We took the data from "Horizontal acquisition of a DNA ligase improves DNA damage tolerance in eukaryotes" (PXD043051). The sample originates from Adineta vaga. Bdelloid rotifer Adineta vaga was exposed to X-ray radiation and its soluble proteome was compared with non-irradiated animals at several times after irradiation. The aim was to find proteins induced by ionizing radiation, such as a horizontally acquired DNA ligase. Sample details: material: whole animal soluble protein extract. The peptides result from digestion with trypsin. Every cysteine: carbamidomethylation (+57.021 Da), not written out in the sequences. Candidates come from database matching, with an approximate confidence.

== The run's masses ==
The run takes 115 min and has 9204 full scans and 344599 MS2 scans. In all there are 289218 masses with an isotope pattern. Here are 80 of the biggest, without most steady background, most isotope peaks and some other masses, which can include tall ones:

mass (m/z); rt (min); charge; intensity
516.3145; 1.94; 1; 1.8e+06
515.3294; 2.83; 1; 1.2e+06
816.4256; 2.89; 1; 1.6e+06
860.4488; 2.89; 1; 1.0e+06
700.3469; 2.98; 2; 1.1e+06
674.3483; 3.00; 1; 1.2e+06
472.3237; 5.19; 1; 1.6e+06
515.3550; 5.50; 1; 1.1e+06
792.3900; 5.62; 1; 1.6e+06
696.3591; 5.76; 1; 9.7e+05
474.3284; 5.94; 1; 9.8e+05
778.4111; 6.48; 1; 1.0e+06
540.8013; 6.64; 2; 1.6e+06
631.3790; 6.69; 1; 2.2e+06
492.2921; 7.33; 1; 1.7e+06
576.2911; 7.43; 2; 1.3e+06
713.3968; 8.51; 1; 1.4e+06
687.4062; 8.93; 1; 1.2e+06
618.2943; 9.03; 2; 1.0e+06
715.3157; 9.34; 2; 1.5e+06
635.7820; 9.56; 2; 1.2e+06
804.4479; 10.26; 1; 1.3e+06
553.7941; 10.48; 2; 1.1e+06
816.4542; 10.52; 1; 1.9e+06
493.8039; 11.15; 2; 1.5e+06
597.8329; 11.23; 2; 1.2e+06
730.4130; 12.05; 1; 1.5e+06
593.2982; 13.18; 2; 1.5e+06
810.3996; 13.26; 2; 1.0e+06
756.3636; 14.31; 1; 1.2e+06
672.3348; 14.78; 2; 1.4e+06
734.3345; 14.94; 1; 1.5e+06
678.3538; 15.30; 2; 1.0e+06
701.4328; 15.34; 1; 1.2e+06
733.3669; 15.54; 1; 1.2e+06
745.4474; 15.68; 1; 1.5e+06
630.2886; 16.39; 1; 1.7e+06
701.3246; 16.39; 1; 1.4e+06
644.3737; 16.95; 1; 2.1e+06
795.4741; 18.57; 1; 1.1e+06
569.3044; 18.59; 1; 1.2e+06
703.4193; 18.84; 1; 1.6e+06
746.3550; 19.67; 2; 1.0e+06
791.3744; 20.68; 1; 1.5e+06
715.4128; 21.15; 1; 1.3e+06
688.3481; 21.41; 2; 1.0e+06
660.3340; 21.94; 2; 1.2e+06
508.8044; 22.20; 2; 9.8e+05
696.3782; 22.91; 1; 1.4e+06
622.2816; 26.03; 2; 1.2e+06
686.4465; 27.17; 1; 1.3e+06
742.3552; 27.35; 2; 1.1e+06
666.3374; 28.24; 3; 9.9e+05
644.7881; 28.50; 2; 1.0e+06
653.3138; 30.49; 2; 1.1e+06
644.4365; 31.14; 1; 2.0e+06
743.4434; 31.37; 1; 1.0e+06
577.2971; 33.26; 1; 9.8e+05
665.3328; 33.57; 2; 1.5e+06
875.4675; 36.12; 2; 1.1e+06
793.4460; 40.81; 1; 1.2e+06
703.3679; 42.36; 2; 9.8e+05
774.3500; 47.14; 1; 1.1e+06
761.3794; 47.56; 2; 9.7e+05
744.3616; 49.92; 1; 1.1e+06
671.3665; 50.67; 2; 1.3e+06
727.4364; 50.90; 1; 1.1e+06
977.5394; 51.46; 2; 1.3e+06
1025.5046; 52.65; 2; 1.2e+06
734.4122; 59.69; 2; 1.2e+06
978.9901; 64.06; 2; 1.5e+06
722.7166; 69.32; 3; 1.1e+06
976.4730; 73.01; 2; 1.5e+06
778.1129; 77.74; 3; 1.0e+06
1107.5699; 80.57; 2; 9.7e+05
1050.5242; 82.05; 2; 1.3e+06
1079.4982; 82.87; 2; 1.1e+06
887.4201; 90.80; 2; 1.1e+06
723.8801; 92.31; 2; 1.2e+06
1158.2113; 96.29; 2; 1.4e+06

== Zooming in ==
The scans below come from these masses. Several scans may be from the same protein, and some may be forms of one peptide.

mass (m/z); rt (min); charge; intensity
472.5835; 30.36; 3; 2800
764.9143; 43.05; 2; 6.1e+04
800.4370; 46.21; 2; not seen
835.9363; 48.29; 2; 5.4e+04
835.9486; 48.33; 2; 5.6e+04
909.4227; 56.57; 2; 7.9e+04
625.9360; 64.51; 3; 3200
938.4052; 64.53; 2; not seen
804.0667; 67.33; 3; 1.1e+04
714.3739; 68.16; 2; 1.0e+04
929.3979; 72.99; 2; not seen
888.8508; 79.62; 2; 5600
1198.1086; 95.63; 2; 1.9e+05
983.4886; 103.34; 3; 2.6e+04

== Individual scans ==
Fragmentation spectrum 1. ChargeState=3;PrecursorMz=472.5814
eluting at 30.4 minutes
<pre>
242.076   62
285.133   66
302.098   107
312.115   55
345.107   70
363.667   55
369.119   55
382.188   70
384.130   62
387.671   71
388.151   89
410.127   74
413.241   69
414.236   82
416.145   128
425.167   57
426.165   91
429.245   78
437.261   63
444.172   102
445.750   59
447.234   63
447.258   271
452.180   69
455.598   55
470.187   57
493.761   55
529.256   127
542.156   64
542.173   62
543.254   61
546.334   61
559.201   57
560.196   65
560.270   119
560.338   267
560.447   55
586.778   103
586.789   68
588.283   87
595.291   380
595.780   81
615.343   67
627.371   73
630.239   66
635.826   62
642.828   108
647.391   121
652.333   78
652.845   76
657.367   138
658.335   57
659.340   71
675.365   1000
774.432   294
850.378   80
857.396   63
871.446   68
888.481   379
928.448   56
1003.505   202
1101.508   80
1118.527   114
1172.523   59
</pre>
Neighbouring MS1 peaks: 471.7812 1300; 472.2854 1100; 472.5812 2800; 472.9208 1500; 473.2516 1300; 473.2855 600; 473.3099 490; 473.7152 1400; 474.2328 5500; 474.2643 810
Peak assignments: 447.258 (y4+); 560.338 (y5+); 675.365 (y6+); 774.432 (y7+); 888.481 (y8+); 1003.505 (y9+); 1118.527 (y10+); 595.291 (y11++); 413.241 (b4+); 429.245 (y4-H2O+); 657.367 (y6-H2O+); 658.335 (y6-NH3+); 871.446 (y8-NH3+); 1101.508 (y10-NH3+); 1172.523 (y11-NH3+); 586.778 (y11-NH3++); 642.828 (y12-H2O++); 302.098 (ADD internal); 414.236 (DIKG internal); 444.172 (DDNV internal)
Sequence: ILADDNVDIKGDK
Confidence: very high
Source protein: Large ribosomal subunit protein P1 (BJG266_LOCUS37330, A0A816CLV0, Adineta steineri)

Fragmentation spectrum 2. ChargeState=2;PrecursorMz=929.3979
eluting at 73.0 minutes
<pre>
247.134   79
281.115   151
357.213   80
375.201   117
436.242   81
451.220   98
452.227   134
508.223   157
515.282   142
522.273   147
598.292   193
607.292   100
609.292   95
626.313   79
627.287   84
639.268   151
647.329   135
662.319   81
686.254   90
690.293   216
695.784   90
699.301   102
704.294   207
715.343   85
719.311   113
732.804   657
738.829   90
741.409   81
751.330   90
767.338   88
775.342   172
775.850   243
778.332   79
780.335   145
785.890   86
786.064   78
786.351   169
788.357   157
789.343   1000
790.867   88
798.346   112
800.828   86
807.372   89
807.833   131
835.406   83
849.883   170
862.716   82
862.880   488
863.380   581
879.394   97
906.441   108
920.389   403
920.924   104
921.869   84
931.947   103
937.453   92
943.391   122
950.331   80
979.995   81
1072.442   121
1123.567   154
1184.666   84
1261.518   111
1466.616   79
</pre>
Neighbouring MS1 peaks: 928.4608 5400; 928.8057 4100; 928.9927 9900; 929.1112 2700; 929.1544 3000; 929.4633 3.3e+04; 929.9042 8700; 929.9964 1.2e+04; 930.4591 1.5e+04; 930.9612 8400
Peak assignments: 281.115 (y2+); 451.220 (y4+); 598.292 (y5+); 786.351 (y7+); 800.828 (y14++); 515.282 (b4+); 626.313 (b5+); 943.391 (b8+); 1072.442 (b9+); 704.294 (b12++); 732.804 (b13++); 789.343 (b14++); 862.880 (b15++); 609.292 (b5-NH3+); 695.784 (b12-NH3++); 780.335 (b14-H2O++); 920.389 (precursor-H2O++); 375.201 (GFGL internal); 863.380 (b15++ M+1)
Sequence: KEEKE[-18.0106]SDDEMGFGLFD
Confidence: low
Other candidates: KEEKES[-18.0106]DDEMGFGLFD (very low); KEEKESD[-18.0106]DEMGFGLFD (very low); KEEKESDD[-18.0106]EMGFGLFD (very low)
Source protein: a variant or close relative of Large ribosomal subunit protein P1 (BJG266_LOCUS37330, A0A816CLV0, Adineta steineri), if the peptide is right

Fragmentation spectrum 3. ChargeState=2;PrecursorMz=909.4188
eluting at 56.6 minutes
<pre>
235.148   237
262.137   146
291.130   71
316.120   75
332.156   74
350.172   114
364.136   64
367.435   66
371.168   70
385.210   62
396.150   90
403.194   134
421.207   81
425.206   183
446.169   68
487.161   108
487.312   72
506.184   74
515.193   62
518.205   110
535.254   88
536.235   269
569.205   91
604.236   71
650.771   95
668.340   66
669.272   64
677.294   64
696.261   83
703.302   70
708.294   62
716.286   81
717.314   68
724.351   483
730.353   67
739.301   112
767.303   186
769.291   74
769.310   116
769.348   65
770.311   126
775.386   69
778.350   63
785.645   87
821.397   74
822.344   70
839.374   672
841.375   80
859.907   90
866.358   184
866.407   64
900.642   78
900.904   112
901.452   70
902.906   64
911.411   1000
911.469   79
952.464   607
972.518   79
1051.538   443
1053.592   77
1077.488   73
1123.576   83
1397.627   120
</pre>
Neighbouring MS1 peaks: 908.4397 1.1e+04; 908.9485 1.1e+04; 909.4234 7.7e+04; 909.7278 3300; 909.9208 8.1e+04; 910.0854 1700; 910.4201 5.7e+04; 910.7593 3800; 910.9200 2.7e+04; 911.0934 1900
Peak assignments: 262.137 (y2+); 425.206 (y3+); 724.351 (y6+); 839.374 (y7+); 952.464 (y8+); 1051.538 (y9+); 1397.627 (y12+); 778.350 (y14++); 350.172 (b3+); 421.207 (b4+); 536.235 (b5+); 696.261 (b6+); 767.303 (b7+); 866.358 (b8+); 822.344 (y7-NH3+); 769.348 (y14-H2O++); 332.156 (b3-H2O+); 403.194 (b4-H2O+); 235.148 (a2+); 900.904 (precursor-NH3++); 385.210 (VIDG internal); 446.169 (DCAV internal)
Sequence: VYSADCAVIDGELYDK
Confidence: very high
Source protein: Tim10-like domain-containing protein (EDS130_LOCUS6992, A0A813VP01, Adineta ricciae)

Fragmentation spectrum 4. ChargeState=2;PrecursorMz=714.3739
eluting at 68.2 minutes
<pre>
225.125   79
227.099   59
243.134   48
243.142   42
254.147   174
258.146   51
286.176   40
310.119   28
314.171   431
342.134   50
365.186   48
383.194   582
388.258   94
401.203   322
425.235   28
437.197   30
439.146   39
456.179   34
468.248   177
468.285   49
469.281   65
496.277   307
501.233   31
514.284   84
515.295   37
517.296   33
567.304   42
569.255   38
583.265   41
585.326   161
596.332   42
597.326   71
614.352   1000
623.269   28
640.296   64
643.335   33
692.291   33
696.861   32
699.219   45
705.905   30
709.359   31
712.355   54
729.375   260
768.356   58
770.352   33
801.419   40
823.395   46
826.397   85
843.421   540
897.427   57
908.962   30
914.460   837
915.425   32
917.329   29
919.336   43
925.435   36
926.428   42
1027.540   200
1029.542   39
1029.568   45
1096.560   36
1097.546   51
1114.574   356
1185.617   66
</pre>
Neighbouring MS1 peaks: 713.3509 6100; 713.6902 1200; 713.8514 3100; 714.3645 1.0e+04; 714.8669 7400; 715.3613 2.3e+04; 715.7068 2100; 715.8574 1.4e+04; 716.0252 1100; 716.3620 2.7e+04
Peak assignments: 388.258 (y3+); 517.296 (y4+); 614.352 (y5+); 729.375 (y6+); 365.186 (y6++); 843.421 (y7+); 914.460 (y8+); 1027.540 (y9+); 1114.574 (y10+); 1185.617 (y11+); 243.134 (b2+); 314.171 (b3+); 401.203 (b4+); 514.284 (b5+); 585.326 (b6+); 258.146 (y2-NH3+); 596.332 (y5-H2O+); 597.326 (y5-NH3+); 712.355 (y6-NH3+); 826.397 (y7-NH3+); 897.427 (y8-NH3+); 1096.560 (y10-H2O+); 1097.546 (y10-NH3+); 225.125 (b2-H2O+); 383.194 (b4-H2O+); 496.277 (b5-H2O+); 567.304 (b6-H2O+); 286.176 (a3+); 468.248 (PELQ internal)
Sequence: [+42.0106]-SLASLANDPELQK
Confidence: very high
Source protein: Tim10-like domain-containing protein (EDS130_LOCUS6992, A0A813VP01, Adineta ricciae)

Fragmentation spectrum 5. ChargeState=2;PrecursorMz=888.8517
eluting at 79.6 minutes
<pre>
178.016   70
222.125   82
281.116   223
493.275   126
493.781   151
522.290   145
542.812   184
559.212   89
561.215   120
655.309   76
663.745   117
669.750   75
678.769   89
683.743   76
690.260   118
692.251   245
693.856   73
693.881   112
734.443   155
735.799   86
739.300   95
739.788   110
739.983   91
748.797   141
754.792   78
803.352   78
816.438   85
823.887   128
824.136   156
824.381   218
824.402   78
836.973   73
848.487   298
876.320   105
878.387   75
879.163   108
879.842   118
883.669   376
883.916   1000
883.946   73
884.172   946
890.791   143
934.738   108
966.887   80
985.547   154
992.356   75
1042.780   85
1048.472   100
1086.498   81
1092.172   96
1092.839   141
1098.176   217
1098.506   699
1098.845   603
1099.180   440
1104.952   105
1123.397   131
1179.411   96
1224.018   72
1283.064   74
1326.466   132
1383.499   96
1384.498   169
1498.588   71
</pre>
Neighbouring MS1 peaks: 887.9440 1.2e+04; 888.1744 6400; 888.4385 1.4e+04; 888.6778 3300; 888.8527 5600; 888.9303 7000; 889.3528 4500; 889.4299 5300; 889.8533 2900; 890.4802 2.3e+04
Peak assignments: 281.116 (y2+); 655.309 (y6+); 561.215 (b5+); 690.260 (b6+); 876.320 (b8+); 1179.411 (b11+); 1326.466 (b12+); 663.745 (b12++); 1383.499 (b13+); 692.251 (b13++); 748.797 (b14++); 683.743 (b13-NH3++); 739.788 (b14-H2O++); 879.842 (precursor-H2O++)
Sequence: KDDSDEGEDMGFGLFD
Confidence: very high
Source protein: a variant or close relative of Large ribosomal subunit protein P1 (BJG266_LOCUS37330, A0A816CLV0, Adineta steineri)

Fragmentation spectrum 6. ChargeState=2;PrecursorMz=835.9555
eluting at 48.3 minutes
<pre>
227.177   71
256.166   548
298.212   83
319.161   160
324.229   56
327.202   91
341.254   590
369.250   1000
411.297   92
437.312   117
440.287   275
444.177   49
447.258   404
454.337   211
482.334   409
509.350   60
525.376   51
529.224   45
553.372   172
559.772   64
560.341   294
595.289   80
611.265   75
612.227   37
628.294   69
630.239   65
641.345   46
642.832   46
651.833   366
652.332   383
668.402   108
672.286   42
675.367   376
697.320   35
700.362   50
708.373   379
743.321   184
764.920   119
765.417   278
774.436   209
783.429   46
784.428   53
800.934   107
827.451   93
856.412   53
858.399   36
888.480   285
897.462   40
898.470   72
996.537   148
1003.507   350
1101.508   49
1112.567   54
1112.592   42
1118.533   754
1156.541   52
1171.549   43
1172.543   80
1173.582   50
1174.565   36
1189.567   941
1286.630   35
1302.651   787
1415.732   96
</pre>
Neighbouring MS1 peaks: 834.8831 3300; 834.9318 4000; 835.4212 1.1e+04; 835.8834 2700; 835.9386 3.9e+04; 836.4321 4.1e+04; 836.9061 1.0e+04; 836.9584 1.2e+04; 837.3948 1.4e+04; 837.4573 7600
Against scan 1, this peptide measures about 255.17 Da heavier. Shared peaks include that scan's y4+, y5+, y6+, y7+, y8+, y9+, y10+ and y11++. Moved by the same mass: scan 1's b4+ to 668.402 (b7+ here).
Peak assignments: 319.161 (y3+); 447.258 (y4+); 560.341 (y5+); 675.367 (y6+); 774.436 (y7+); 888.480 (y8+); 1003.507 (y9+); 1118.533 (y10+); 559.772 (y10++); 1189.567 (y11+); 595.289 (y11++); 1302.651 (y12+); 651.833 (y12++); 1415.732 (y13+); 708.373 (y13++); 764.920 (y14++); 256.166 (b3+); 369.250 (b4+); 482.334 (b5+); 553.372 (b6+); 668.402 (b7+); 783.429 (b8+); 897.462 (b9+); 996.537 (b10+); 1101.508 (y10-NH3+); 1172.543 (y11-NH3+); 642.832 (y12-H2O++); 765.417 (b8-H2O+); 341.254 (a4+); 454.337 (a5+); 525.376 (a6+); 227.177 (LI internal); 298.212 (ALI internal); 411.297 (ALIL internal); 652.332 (y12++ M+1)
Sequence: AALILADDNVDIKGDK
Confidence: very high
Source protein: Large ribosomal subunit protein P1 (BJG266_LOCUS37330, A0A816CLV0, Adineta steineri)

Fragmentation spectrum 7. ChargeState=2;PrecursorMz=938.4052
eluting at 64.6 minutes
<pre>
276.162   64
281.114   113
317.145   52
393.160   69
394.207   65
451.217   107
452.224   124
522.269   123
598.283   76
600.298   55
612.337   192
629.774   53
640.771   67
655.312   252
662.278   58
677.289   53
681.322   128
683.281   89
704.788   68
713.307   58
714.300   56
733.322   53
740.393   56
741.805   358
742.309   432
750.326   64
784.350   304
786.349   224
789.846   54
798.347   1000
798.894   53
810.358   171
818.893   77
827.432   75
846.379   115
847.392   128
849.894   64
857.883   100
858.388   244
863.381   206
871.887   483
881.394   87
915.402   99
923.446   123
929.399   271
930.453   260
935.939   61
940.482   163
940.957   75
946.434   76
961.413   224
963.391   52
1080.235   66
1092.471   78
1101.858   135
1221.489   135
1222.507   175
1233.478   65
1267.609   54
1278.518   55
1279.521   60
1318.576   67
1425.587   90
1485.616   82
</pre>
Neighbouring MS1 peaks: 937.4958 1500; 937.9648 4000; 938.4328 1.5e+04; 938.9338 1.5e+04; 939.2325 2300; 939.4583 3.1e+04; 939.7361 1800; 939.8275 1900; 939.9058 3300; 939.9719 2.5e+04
Peak assignments: 281.114 (y2+); 451.217 (y4+); 598.283 (y5+); 655.312 (y6+); 786.349 (y7+); 915.402 (y8+); 846.379 (b7+); 961.413 (b8+); 1221.489 (b10+); 1278.518 (b11+); 1425.587 (b12+); 713.307 (b12++); 741.805 (b13++); 798.347 (b14++); 871.887 (b15++); 704.788 (b12-NH3++); 789.846 (b14-NH3++); 863.381 (b15-NH3++); 929.399 (precursor-H2O++); 393.160 (MGFG internal); 742.309 (b13++ M+1); 1279.521 (b11+ M+1)
Sequence: KEEKESDDEMGFGLFD
Confidence: very high
Source protein: a variant or close relative of Large ribosomal subunit protein P1 (BJG266_LOCUS37330, A0A816CLV0, Adineta steineri)

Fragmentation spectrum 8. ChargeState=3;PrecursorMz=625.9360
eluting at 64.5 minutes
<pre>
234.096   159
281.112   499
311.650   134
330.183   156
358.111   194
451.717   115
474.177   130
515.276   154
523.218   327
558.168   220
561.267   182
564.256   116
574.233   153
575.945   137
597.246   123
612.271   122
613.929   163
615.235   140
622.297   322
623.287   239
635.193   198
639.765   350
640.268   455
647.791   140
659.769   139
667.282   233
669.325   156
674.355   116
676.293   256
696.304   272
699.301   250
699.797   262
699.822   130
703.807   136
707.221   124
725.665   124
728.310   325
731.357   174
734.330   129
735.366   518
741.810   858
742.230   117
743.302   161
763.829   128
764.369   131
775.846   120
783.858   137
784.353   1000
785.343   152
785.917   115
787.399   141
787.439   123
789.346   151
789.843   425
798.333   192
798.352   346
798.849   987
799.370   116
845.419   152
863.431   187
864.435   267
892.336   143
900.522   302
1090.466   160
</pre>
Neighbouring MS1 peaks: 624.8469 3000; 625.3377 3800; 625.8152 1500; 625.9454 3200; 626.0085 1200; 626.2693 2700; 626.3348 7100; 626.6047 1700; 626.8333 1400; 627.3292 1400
Same neutral mass as scan 7, in a different charge state and at about the same time. Recurring here: scan 7's b13++, b14++ and y2+.
Peak assignments: 281.112 (y2+); 515.276 (b4+); 731.357 (b6+); 1090.466 (b9+); 639.765 (b11++); 741.810 (b13++); 798.352 (b14++); 789.346 (b14-H2O++); 789.843 (b14-NH3++); 640.268 (b11++ M+1)
Sequence: KEEKESDDEMGFGLFD
Confidence: high
Source protein: a variant or close relative of Large ribosomal subunit protein P1 (BJG266_LOCUS37330, A0A816CLV0, Adineta steineri)

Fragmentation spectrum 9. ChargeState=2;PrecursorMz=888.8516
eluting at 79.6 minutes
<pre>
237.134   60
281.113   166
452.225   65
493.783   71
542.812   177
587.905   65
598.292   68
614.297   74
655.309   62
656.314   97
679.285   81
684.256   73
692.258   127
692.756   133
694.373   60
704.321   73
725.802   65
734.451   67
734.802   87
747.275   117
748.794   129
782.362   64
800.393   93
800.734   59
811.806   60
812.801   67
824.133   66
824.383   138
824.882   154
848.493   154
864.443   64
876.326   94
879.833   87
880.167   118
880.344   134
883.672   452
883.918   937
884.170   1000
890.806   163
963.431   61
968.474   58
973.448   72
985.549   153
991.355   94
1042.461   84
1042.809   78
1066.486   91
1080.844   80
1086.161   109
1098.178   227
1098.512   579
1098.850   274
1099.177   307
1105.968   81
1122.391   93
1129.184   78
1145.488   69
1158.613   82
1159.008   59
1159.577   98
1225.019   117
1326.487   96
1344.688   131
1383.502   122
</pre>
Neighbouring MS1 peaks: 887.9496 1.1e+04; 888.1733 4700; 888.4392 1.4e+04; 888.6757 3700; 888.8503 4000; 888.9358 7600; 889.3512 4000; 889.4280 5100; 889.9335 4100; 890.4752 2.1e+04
The same precursor as scan 5 and at about the same time. The peaks in common include that scan's b8+, b12+, b13+, b13++, b14++, y2+ and y6+.
Peak assignments: 281.113 (y2+); 598.292 (y5+); 655.309 (y6+); 747.275 (b7+); 876.326 (b8+); 991.355 (b9+); 1122.391 (b10+); 1326.487 (b12+); 1383.502 (b13+); 692.258 (b13++); 748.794 (b14++); 879.833 (precursor-H2O++); 880.344 (precursor-NH3++); 692.756 (b13++ M+1)
Sequence: KDDSDEGEDMGFGLFD
Confidence: very high
Source protein: a variant or close relative of Large ribosomal subunit protein P1 (BJG266_LOCUS37330, A0A816CLV0, Adineta steineri)

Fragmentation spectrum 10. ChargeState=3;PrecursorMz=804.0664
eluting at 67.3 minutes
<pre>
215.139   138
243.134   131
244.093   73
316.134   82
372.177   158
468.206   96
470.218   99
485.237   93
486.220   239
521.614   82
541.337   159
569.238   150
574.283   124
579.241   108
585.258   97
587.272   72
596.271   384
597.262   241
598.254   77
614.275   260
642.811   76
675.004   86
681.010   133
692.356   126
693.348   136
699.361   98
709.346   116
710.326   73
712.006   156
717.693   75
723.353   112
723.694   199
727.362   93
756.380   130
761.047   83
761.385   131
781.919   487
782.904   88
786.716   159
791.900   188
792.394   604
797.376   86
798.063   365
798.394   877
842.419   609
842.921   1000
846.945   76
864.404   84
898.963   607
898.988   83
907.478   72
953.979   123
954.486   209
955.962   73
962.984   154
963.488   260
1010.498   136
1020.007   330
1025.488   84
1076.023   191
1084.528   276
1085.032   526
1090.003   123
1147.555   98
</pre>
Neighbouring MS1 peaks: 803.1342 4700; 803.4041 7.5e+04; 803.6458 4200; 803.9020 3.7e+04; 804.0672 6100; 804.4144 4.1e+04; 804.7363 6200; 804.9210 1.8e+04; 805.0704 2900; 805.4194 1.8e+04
Peak assignments: -
Sequence: unidentified

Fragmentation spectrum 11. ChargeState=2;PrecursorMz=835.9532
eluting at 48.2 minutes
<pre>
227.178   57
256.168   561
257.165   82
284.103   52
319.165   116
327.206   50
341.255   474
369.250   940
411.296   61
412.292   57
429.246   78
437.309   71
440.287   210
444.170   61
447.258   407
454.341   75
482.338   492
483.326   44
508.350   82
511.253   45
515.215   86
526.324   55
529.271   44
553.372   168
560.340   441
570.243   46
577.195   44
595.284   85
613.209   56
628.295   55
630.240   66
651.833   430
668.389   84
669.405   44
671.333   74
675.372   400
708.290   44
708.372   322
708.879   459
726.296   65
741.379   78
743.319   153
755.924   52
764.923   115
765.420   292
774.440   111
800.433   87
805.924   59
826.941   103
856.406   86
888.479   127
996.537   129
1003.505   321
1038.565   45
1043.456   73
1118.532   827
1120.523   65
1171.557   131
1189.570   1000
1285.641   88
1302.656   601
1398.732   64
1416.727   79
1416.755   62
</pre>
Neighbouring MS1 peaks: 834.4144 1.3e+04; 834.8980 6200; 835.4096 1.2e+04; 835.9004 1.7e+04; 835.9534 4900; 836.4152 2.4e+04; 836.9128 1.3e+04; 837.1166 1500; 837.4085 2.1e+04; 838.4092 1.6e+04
The same precursor as scan 6 and at about the same time. Recurring here: that scan's y9+, y10+, y11+, y11++, y12+, y12++, y13++ and y14++.
Peak assignments: 319.165 (y3+); 447.258 (y4+); 560.340 (y5+); 675.372 (y6+); 774.440 (y7+); 888.479 (y8+); 1003.505 (y9+); 1118.532 (y10+); 1189.570 (y11+); 595.284 (y11++); 1302.656 (y12+); 651.833 (y12++); 708.372 (y13++); 764.923 (y14++); 800.433 (y15++); 256.168 (b3+); 369.250 (b4+); 482.338 (b5+); 553.372 (b6+); 668.389 (b7+); 996.537 (b10+); 429.246 (y4-H2O+); 1171.557 (y11-H2O+); 1285.641 (y12-NH3+); 1398.732 (y13-NH3+); 765.420 (b8-H2O+); 341.255 (a4+); 454.341 (a5+); 826.941 (precursor-H2O++); 227.178 (LI internal); 411.296 (ALIL internal); 444.170 (DDNV internal); 708.879 (y13++ M+1)
Sequence: AALILADDNVDIKGDK
Confidence: very high
Source protein: Large ribosomal subunit protein P1 (BJG266_LOCUS37330, A0A816CLV0, Adineta steineri)

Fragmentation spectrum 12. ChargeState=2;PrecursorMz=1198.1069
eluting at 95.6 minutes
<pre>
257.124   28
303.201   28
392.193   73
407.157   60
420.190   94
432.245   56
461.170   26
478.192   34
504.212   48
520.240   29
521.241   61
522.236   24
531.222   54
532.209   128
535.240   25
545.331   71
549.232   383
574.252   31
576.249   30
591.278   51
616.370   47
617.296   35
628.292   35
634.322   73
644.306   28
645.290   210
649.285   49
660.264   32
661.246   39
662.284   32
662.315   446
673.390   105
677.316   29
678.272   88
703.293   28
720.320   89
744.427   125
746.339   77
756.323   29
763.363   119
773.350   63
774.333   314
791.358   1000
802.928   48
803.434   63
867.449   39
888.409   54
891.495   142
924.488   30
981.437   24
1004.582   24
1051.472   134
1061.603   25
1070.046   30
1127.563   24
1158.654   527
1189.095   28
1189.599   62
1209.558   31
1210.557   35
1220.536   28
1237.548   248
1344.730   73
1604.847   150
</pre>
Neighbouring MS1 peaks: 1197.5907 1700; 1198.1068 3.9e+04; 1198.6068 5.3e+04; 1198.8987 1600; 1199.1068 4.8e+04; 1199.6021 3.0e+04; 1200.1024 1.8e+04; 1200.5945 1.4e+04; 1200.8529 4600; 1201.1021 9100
Peak assignments: 303.201 (y3+); 432.245 (y4+); 545.331 (y5+); 616.370 (y6+); 673.390 (y7+); 744.427 (y8+); 891.495 (y9+); 1004.582 (y10+); 1061.603 (y11+); 1158.654 (y12+); 1344.730 (y13+); 1604.847 (y15+); 802.928 (y15++); 867.449 (y16++); 1070.046 (y19++); 257.124 (b3+); 420.190 (b4+); 549.232 (b5+); 662.315 (b6+); 791.358 (b7+); 888.409 (b8+); 1051.472 (b9+); 1237.548 (b10+); 531.222 (b5-H2O+); 532.209 (b5-NH3+); 644.306 (b6-H2O+); 645.290 (b6-NH3+); 773.350 (b7-H2O+); 774.333 (b7-NH3+); 1220.536 (b10-NH3+); 392.193 (a4+); 634.322 (a6+); 763.363 (a7+); 1209.558 (a10+); 1189.095 (precursor-H2O++); 1189.599 (precursor-NH3++); 407.157 (NYE internal); 478.192 (ANYE internal); 520.240 (NYEI internal); 535.240 (YEIE internal); 576.249 (EPYW internal); 803.434 (y15++ M+1); 1210.557 (a10+ M+1)
Sequence: AANYEIEPYWPGLFAGALEGVK
Confidence: very high
Source protein: Large ribosomal subunit protein P1 (BJG266_LOCUS37330, A0A816CLV0, Adineta steineri)

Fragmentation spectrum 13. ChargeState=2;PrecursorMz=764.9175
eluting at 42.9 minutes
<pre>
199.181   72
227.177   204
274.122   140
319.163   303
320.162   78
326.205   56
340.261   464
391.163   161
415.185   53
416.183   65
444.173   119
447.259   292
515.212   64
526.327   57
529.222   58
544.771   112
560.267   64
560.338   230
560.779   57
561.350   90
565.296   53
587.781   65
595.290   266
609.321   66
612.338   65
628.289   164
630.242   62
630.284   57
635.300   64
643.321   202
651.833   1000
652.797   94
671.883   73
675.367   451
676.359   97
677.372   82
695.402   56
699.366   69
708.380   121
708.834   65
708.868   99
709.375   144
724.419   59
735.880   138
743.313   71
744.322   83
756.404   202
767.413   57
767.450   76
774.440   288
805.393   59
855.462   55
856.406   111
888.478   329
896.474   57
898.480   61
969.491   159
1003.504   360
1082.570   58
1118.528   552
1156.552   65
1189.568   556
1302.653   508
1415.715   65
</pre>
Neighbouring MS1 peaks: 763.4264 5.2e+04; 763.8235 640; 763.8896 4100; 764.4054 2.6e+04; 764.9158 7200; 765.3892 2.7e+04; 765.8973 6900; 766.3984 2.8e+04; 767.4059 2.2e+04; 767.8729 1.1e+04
Compared with scan 1, this peptide measures about 113.10 Da heavier. Shared peaks include that scan's y4+, y5+, y6+, y7+, y8+, y9+, y10+ and y11++. Moved by the same mass: scan 1's b4+ to 526.327 (b5+ here).
Peak assignments: 319.163 (y3+); 447.259 (y4+); 560.338 (y5+); 675.367 (y6+); 774.440 (y7+); 888.478 (y8+); 1003.504 (y9+); 1118.528 (y10+); 1189.568 (y11+); 595.290 (y11++); 1302.653 (y12+); 651.833 (y12++); 1415.715 (y13+); 708.380 (y13++); 227.177 (b2+); 340.261 (b3+); 526.327 (b5+); 969.491 (b9+); 1082.570 (b10+); 643.321 (y12-NH3++); 699.366 (y13-H2O++); 199.181 (a2+); 756.404 (precursor-NH3++); 415.185 (LADD internal); 444.173 (DDNV internal)
Sequence: LILADDNVDIKGDK
Confidence: very high
Source protein: Large ribosomal subunit protein P1 (BJG266_LOCUS37330, A0A816CLV0, Adineta steineri)

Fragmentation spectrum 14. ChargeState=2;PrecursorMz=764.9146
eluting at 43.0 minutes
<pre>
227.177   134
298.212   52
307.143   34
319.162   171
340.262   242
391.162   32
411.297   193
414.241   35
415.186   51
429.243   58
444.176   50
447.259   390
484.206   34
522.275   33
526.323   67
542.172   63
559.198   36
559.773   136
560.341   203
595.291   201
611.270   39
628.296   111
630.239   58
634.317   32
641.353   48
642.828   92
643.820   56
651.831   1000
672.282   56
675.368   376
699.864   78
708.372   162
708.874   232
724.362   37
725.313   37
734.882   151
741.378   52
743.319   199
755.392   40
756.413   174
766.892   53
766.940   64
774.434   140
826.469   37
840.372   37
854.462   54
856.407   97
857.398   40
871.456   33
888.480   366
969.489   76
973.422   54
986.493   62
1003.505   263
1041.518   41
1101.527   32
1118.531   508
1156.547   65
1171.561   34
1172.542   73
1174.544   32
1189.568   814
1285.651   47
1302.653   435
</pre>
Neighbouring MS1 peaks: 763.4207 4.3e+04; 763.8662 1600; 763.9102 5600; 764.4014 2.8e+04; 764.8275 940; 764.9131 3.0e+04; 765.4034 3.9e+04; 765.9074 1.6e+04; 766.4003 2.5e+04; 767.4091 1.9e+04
The same precursor as scan 13 and at about the same time. The peaks in common include scan 13's y8+, y9+, y10+, y11+, y11++, y12+, y12++ and y13++.
Peak assignments: 319.162 (y3+); 447.259 (y4+); 560.341 (y5+); 675.368 (y6+); 774.434 (y7+); 888.480 (y8+); 1003.505 (y9+); 1118.531 (y10+); 559.773 (y10++); 1189.568 (y11+); 595.291 (y11++); 1302.653 (y12+); 651.831 (y12++); 708.372 (y13++); 227.177 (b2+); 340.262 (b3+); 411.297 (b4+); 526.323 (b5+); 641.353 (b6+); 755.392 (b7+); 854.462 (b8+); 969.489 (b9+); 429.243 (y4-H2O+); 871.456 (y8-NH3+); 1171.561 (y11-H2O+); 1172.542 (y11-NH3+); 642.828 (y12-H2O++); 699.864 (y13-NH3++); 826.469 (a8+); 298.212 (ILA internal); 415.186 (LADD internal); 444.176 (DDNV internal); 708.874 (y13++ M+1)
Sequence: LILADDNVDIKGDK
Confidence: very high
Source protein: Large ribosomal subunit protein P1 (BJG266_LOCUS37330, A0A816CLV0, Adineta steineri)

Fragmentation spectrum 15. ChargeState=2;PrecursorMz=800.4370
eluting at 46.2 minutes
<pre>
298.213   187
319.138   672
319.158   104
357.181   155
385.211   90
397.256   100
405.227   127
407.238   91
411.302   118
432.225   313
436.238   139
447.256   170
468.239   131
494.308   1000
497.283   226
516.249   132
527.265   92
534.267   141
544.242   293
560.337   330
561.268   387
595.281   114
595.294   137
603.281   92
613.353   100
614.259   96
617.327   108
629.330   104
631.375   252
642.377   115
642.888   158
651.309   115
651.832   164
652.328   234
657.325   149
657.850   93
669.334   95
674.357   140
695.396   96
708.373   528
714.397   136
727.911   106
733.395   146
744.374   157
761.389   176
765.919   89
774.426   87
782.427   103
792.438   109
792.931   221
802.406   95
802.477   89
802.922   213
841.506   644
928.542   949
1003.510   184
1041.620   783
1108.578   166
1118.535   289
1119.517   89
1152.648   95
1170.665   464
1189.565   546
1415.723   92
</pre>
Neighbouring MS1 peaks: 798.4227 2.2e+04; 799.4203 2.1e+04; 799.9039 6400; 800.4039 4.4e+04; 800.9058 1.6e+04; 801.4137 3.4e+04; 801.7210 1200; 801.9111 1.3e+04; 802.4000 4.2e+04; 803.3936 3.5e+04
Compared with scan 11, the neutral mass is about 71.03 Da lighter. Shared peaks include scan 11's y5+, y7+, y9+, y10+, y11+, y11++, y12++ and y13++. Moved by the same mass: scan 11's b4+ to 298.213 (b3+ here), b5+ to 411.302 (b4+ here).
Peak assignments: 319.158 (y3+); 447.256 (y4+); 560.337 (y5+); 774.426 (y7+); 1003.510 (y9+); 1118.535 (y10+); 1189.565 (y11+); 595.294 (y11++); 651.832 (y12++); 1415.723 (y13+); 708.373 (y13++); 298.213 (b3+); 411.302 (b4+); 436.238 (y8-NH3++); 652.328 (y12++ M+1)
Sequence: ALILADDNVDIKGDK
Confidence: very high
Source protein: Large ribosomal subunit protein P1 (BJG266_LOCUS37330, A0A816CLV0, Adineta steineri)

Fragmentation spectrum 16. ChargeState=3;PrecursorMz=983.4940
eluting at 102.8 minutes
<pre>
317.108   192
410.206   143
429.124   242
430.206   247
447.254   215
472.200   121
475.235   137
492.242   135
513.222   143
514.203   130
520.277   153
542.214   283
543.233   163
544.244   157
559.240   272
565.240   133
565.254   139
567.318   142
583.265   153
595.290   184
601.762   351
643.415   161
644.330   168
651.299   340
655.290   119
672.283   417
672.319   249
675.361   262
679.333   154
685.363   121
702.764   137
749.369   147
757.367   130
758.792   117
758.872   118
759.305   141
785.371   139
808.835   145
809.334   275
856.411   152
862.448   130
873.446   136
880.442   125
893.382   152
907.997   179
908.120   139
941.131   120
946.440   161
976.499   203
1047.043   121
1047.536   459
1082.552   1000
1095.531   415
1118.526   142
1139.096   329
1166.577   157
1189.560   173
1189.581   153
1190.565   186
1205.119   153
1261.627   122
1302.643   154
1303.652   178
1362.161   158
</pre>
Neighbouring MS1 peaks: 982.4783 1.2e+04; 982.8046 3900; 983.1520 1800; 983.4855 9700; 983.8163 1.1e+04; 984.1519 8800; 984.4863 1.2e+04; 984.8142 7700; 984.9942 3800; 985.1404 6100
Relative to scan 6, this peptide measures about 1277.56 Da heavier. Recurring here: that scan's y4+, y6+, y10+, y11+, y11++ and y12+.
Peak assignments: 447.254 (y4+); 675.361 (y6+); 1118.526 (y10+); 1189.560 (y11+); 595.290 (y11++); 1302.643 (y12+); 1047.043 (y19++); 1082.552 (y20++); 1139.096 (y21++); 543.233 (b5+); 672.283 (b6+); 785.371 (b7+); 856.411 (b8+); 410.206 (b4-H2O+); 757.367 (a7+); 317.108 (SND internal); 472.200 (NDEL internal); 1190.565 (y11+ M+1); 1303.652 (y12+ M+1)
Sequence: [+42.0106]-ALSNDELACVYAALILADDNVDIKGDK
Confidence: high
Source protein: Large ribosomal subunit protein P1 (BJG266_LOCUS37330, A0A816CLV0, Adineta steineri)

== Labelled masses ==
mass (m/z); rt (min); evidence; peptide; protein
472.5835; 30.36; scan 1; ILADDNVDIKGDK; Large ribosomal subunit protein P1 (A0A816CLV0)
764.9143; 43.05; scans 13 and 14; LILADDNVDIKGDK; Large ribosomal subunit protein P1 (A0A816CLV0)
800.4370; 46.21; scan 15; ALILADDNVDIKGDK; Large ribosomal subunit protein P1 (A0A816CLV0)
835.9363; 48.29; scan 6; AALILADDNVDIKGDK; Large ribosomal subunit protein P1 (A0A816CLV0)
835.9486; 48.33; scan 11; AALILADDNVDIKGDK; Large ribosomal subunit protein P1 (A0A816CLV0)
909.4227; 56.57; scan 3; VYSADCAVIDGELYDK; Tim10-like domain-containing protein (A0A813VP01)
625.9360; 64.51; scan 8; KEEKESDDEMGFGLFD; a variant or close relative of Large ribosomal subunit protein P1 (A0A816CLV0)
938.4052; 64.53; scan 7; KEEKESDDEMGFGLFD; a variant or close relative of Large ribosomal subunit protein P1 (A0A816CLV0)
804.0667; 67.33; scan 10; unlabelled; -
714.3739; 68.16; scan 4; [+42.0106]-SLASLANDPELQK; Tim10-like domain-containing protein (A0A813VP01)
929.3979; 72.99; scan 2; KEEKE[-18.0106]SDDEMGFGLFD (only a guess); a variant or close relative of Large ribosomal subunit protein P1 (A0A816CLV0), if the peptide is right
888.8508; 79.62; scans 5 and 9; KDDSDEGEDMGFGLFD; a variant or close relative of Large ribosomal subunit protein P1 (A0A816CLV0)
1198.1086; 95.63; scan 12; AANYEIEPYWPGLFAGALEGVK; Large ribosomal subunit protein P1 (A0A816CLV0)
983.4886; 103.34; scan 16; [+42.0106]-ALSNDELACVYAALILADDNVDIKGDK; Large ribosomal subunit protein P1 (A0A816CLV0)

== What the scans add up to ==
- Scans 1, 5, 6, 7, 8, 9, 11, 12, 13, 14, 15 and 16: 8 peptides of Large ribosomal subunit protein P1 (BJG266_LOCUS37330, A0A816CLV0, Adineta steineri) or of its close relatives. Scan 2 may belong here too.
- Scans 3 and 4: 2 peptides of Tim10-like domain-containing protein (EDS130_LOCUS6992, A0A813VP01, Adineta ricciae). These scans cover residues 2-14 and 308-323 of its 445 residues.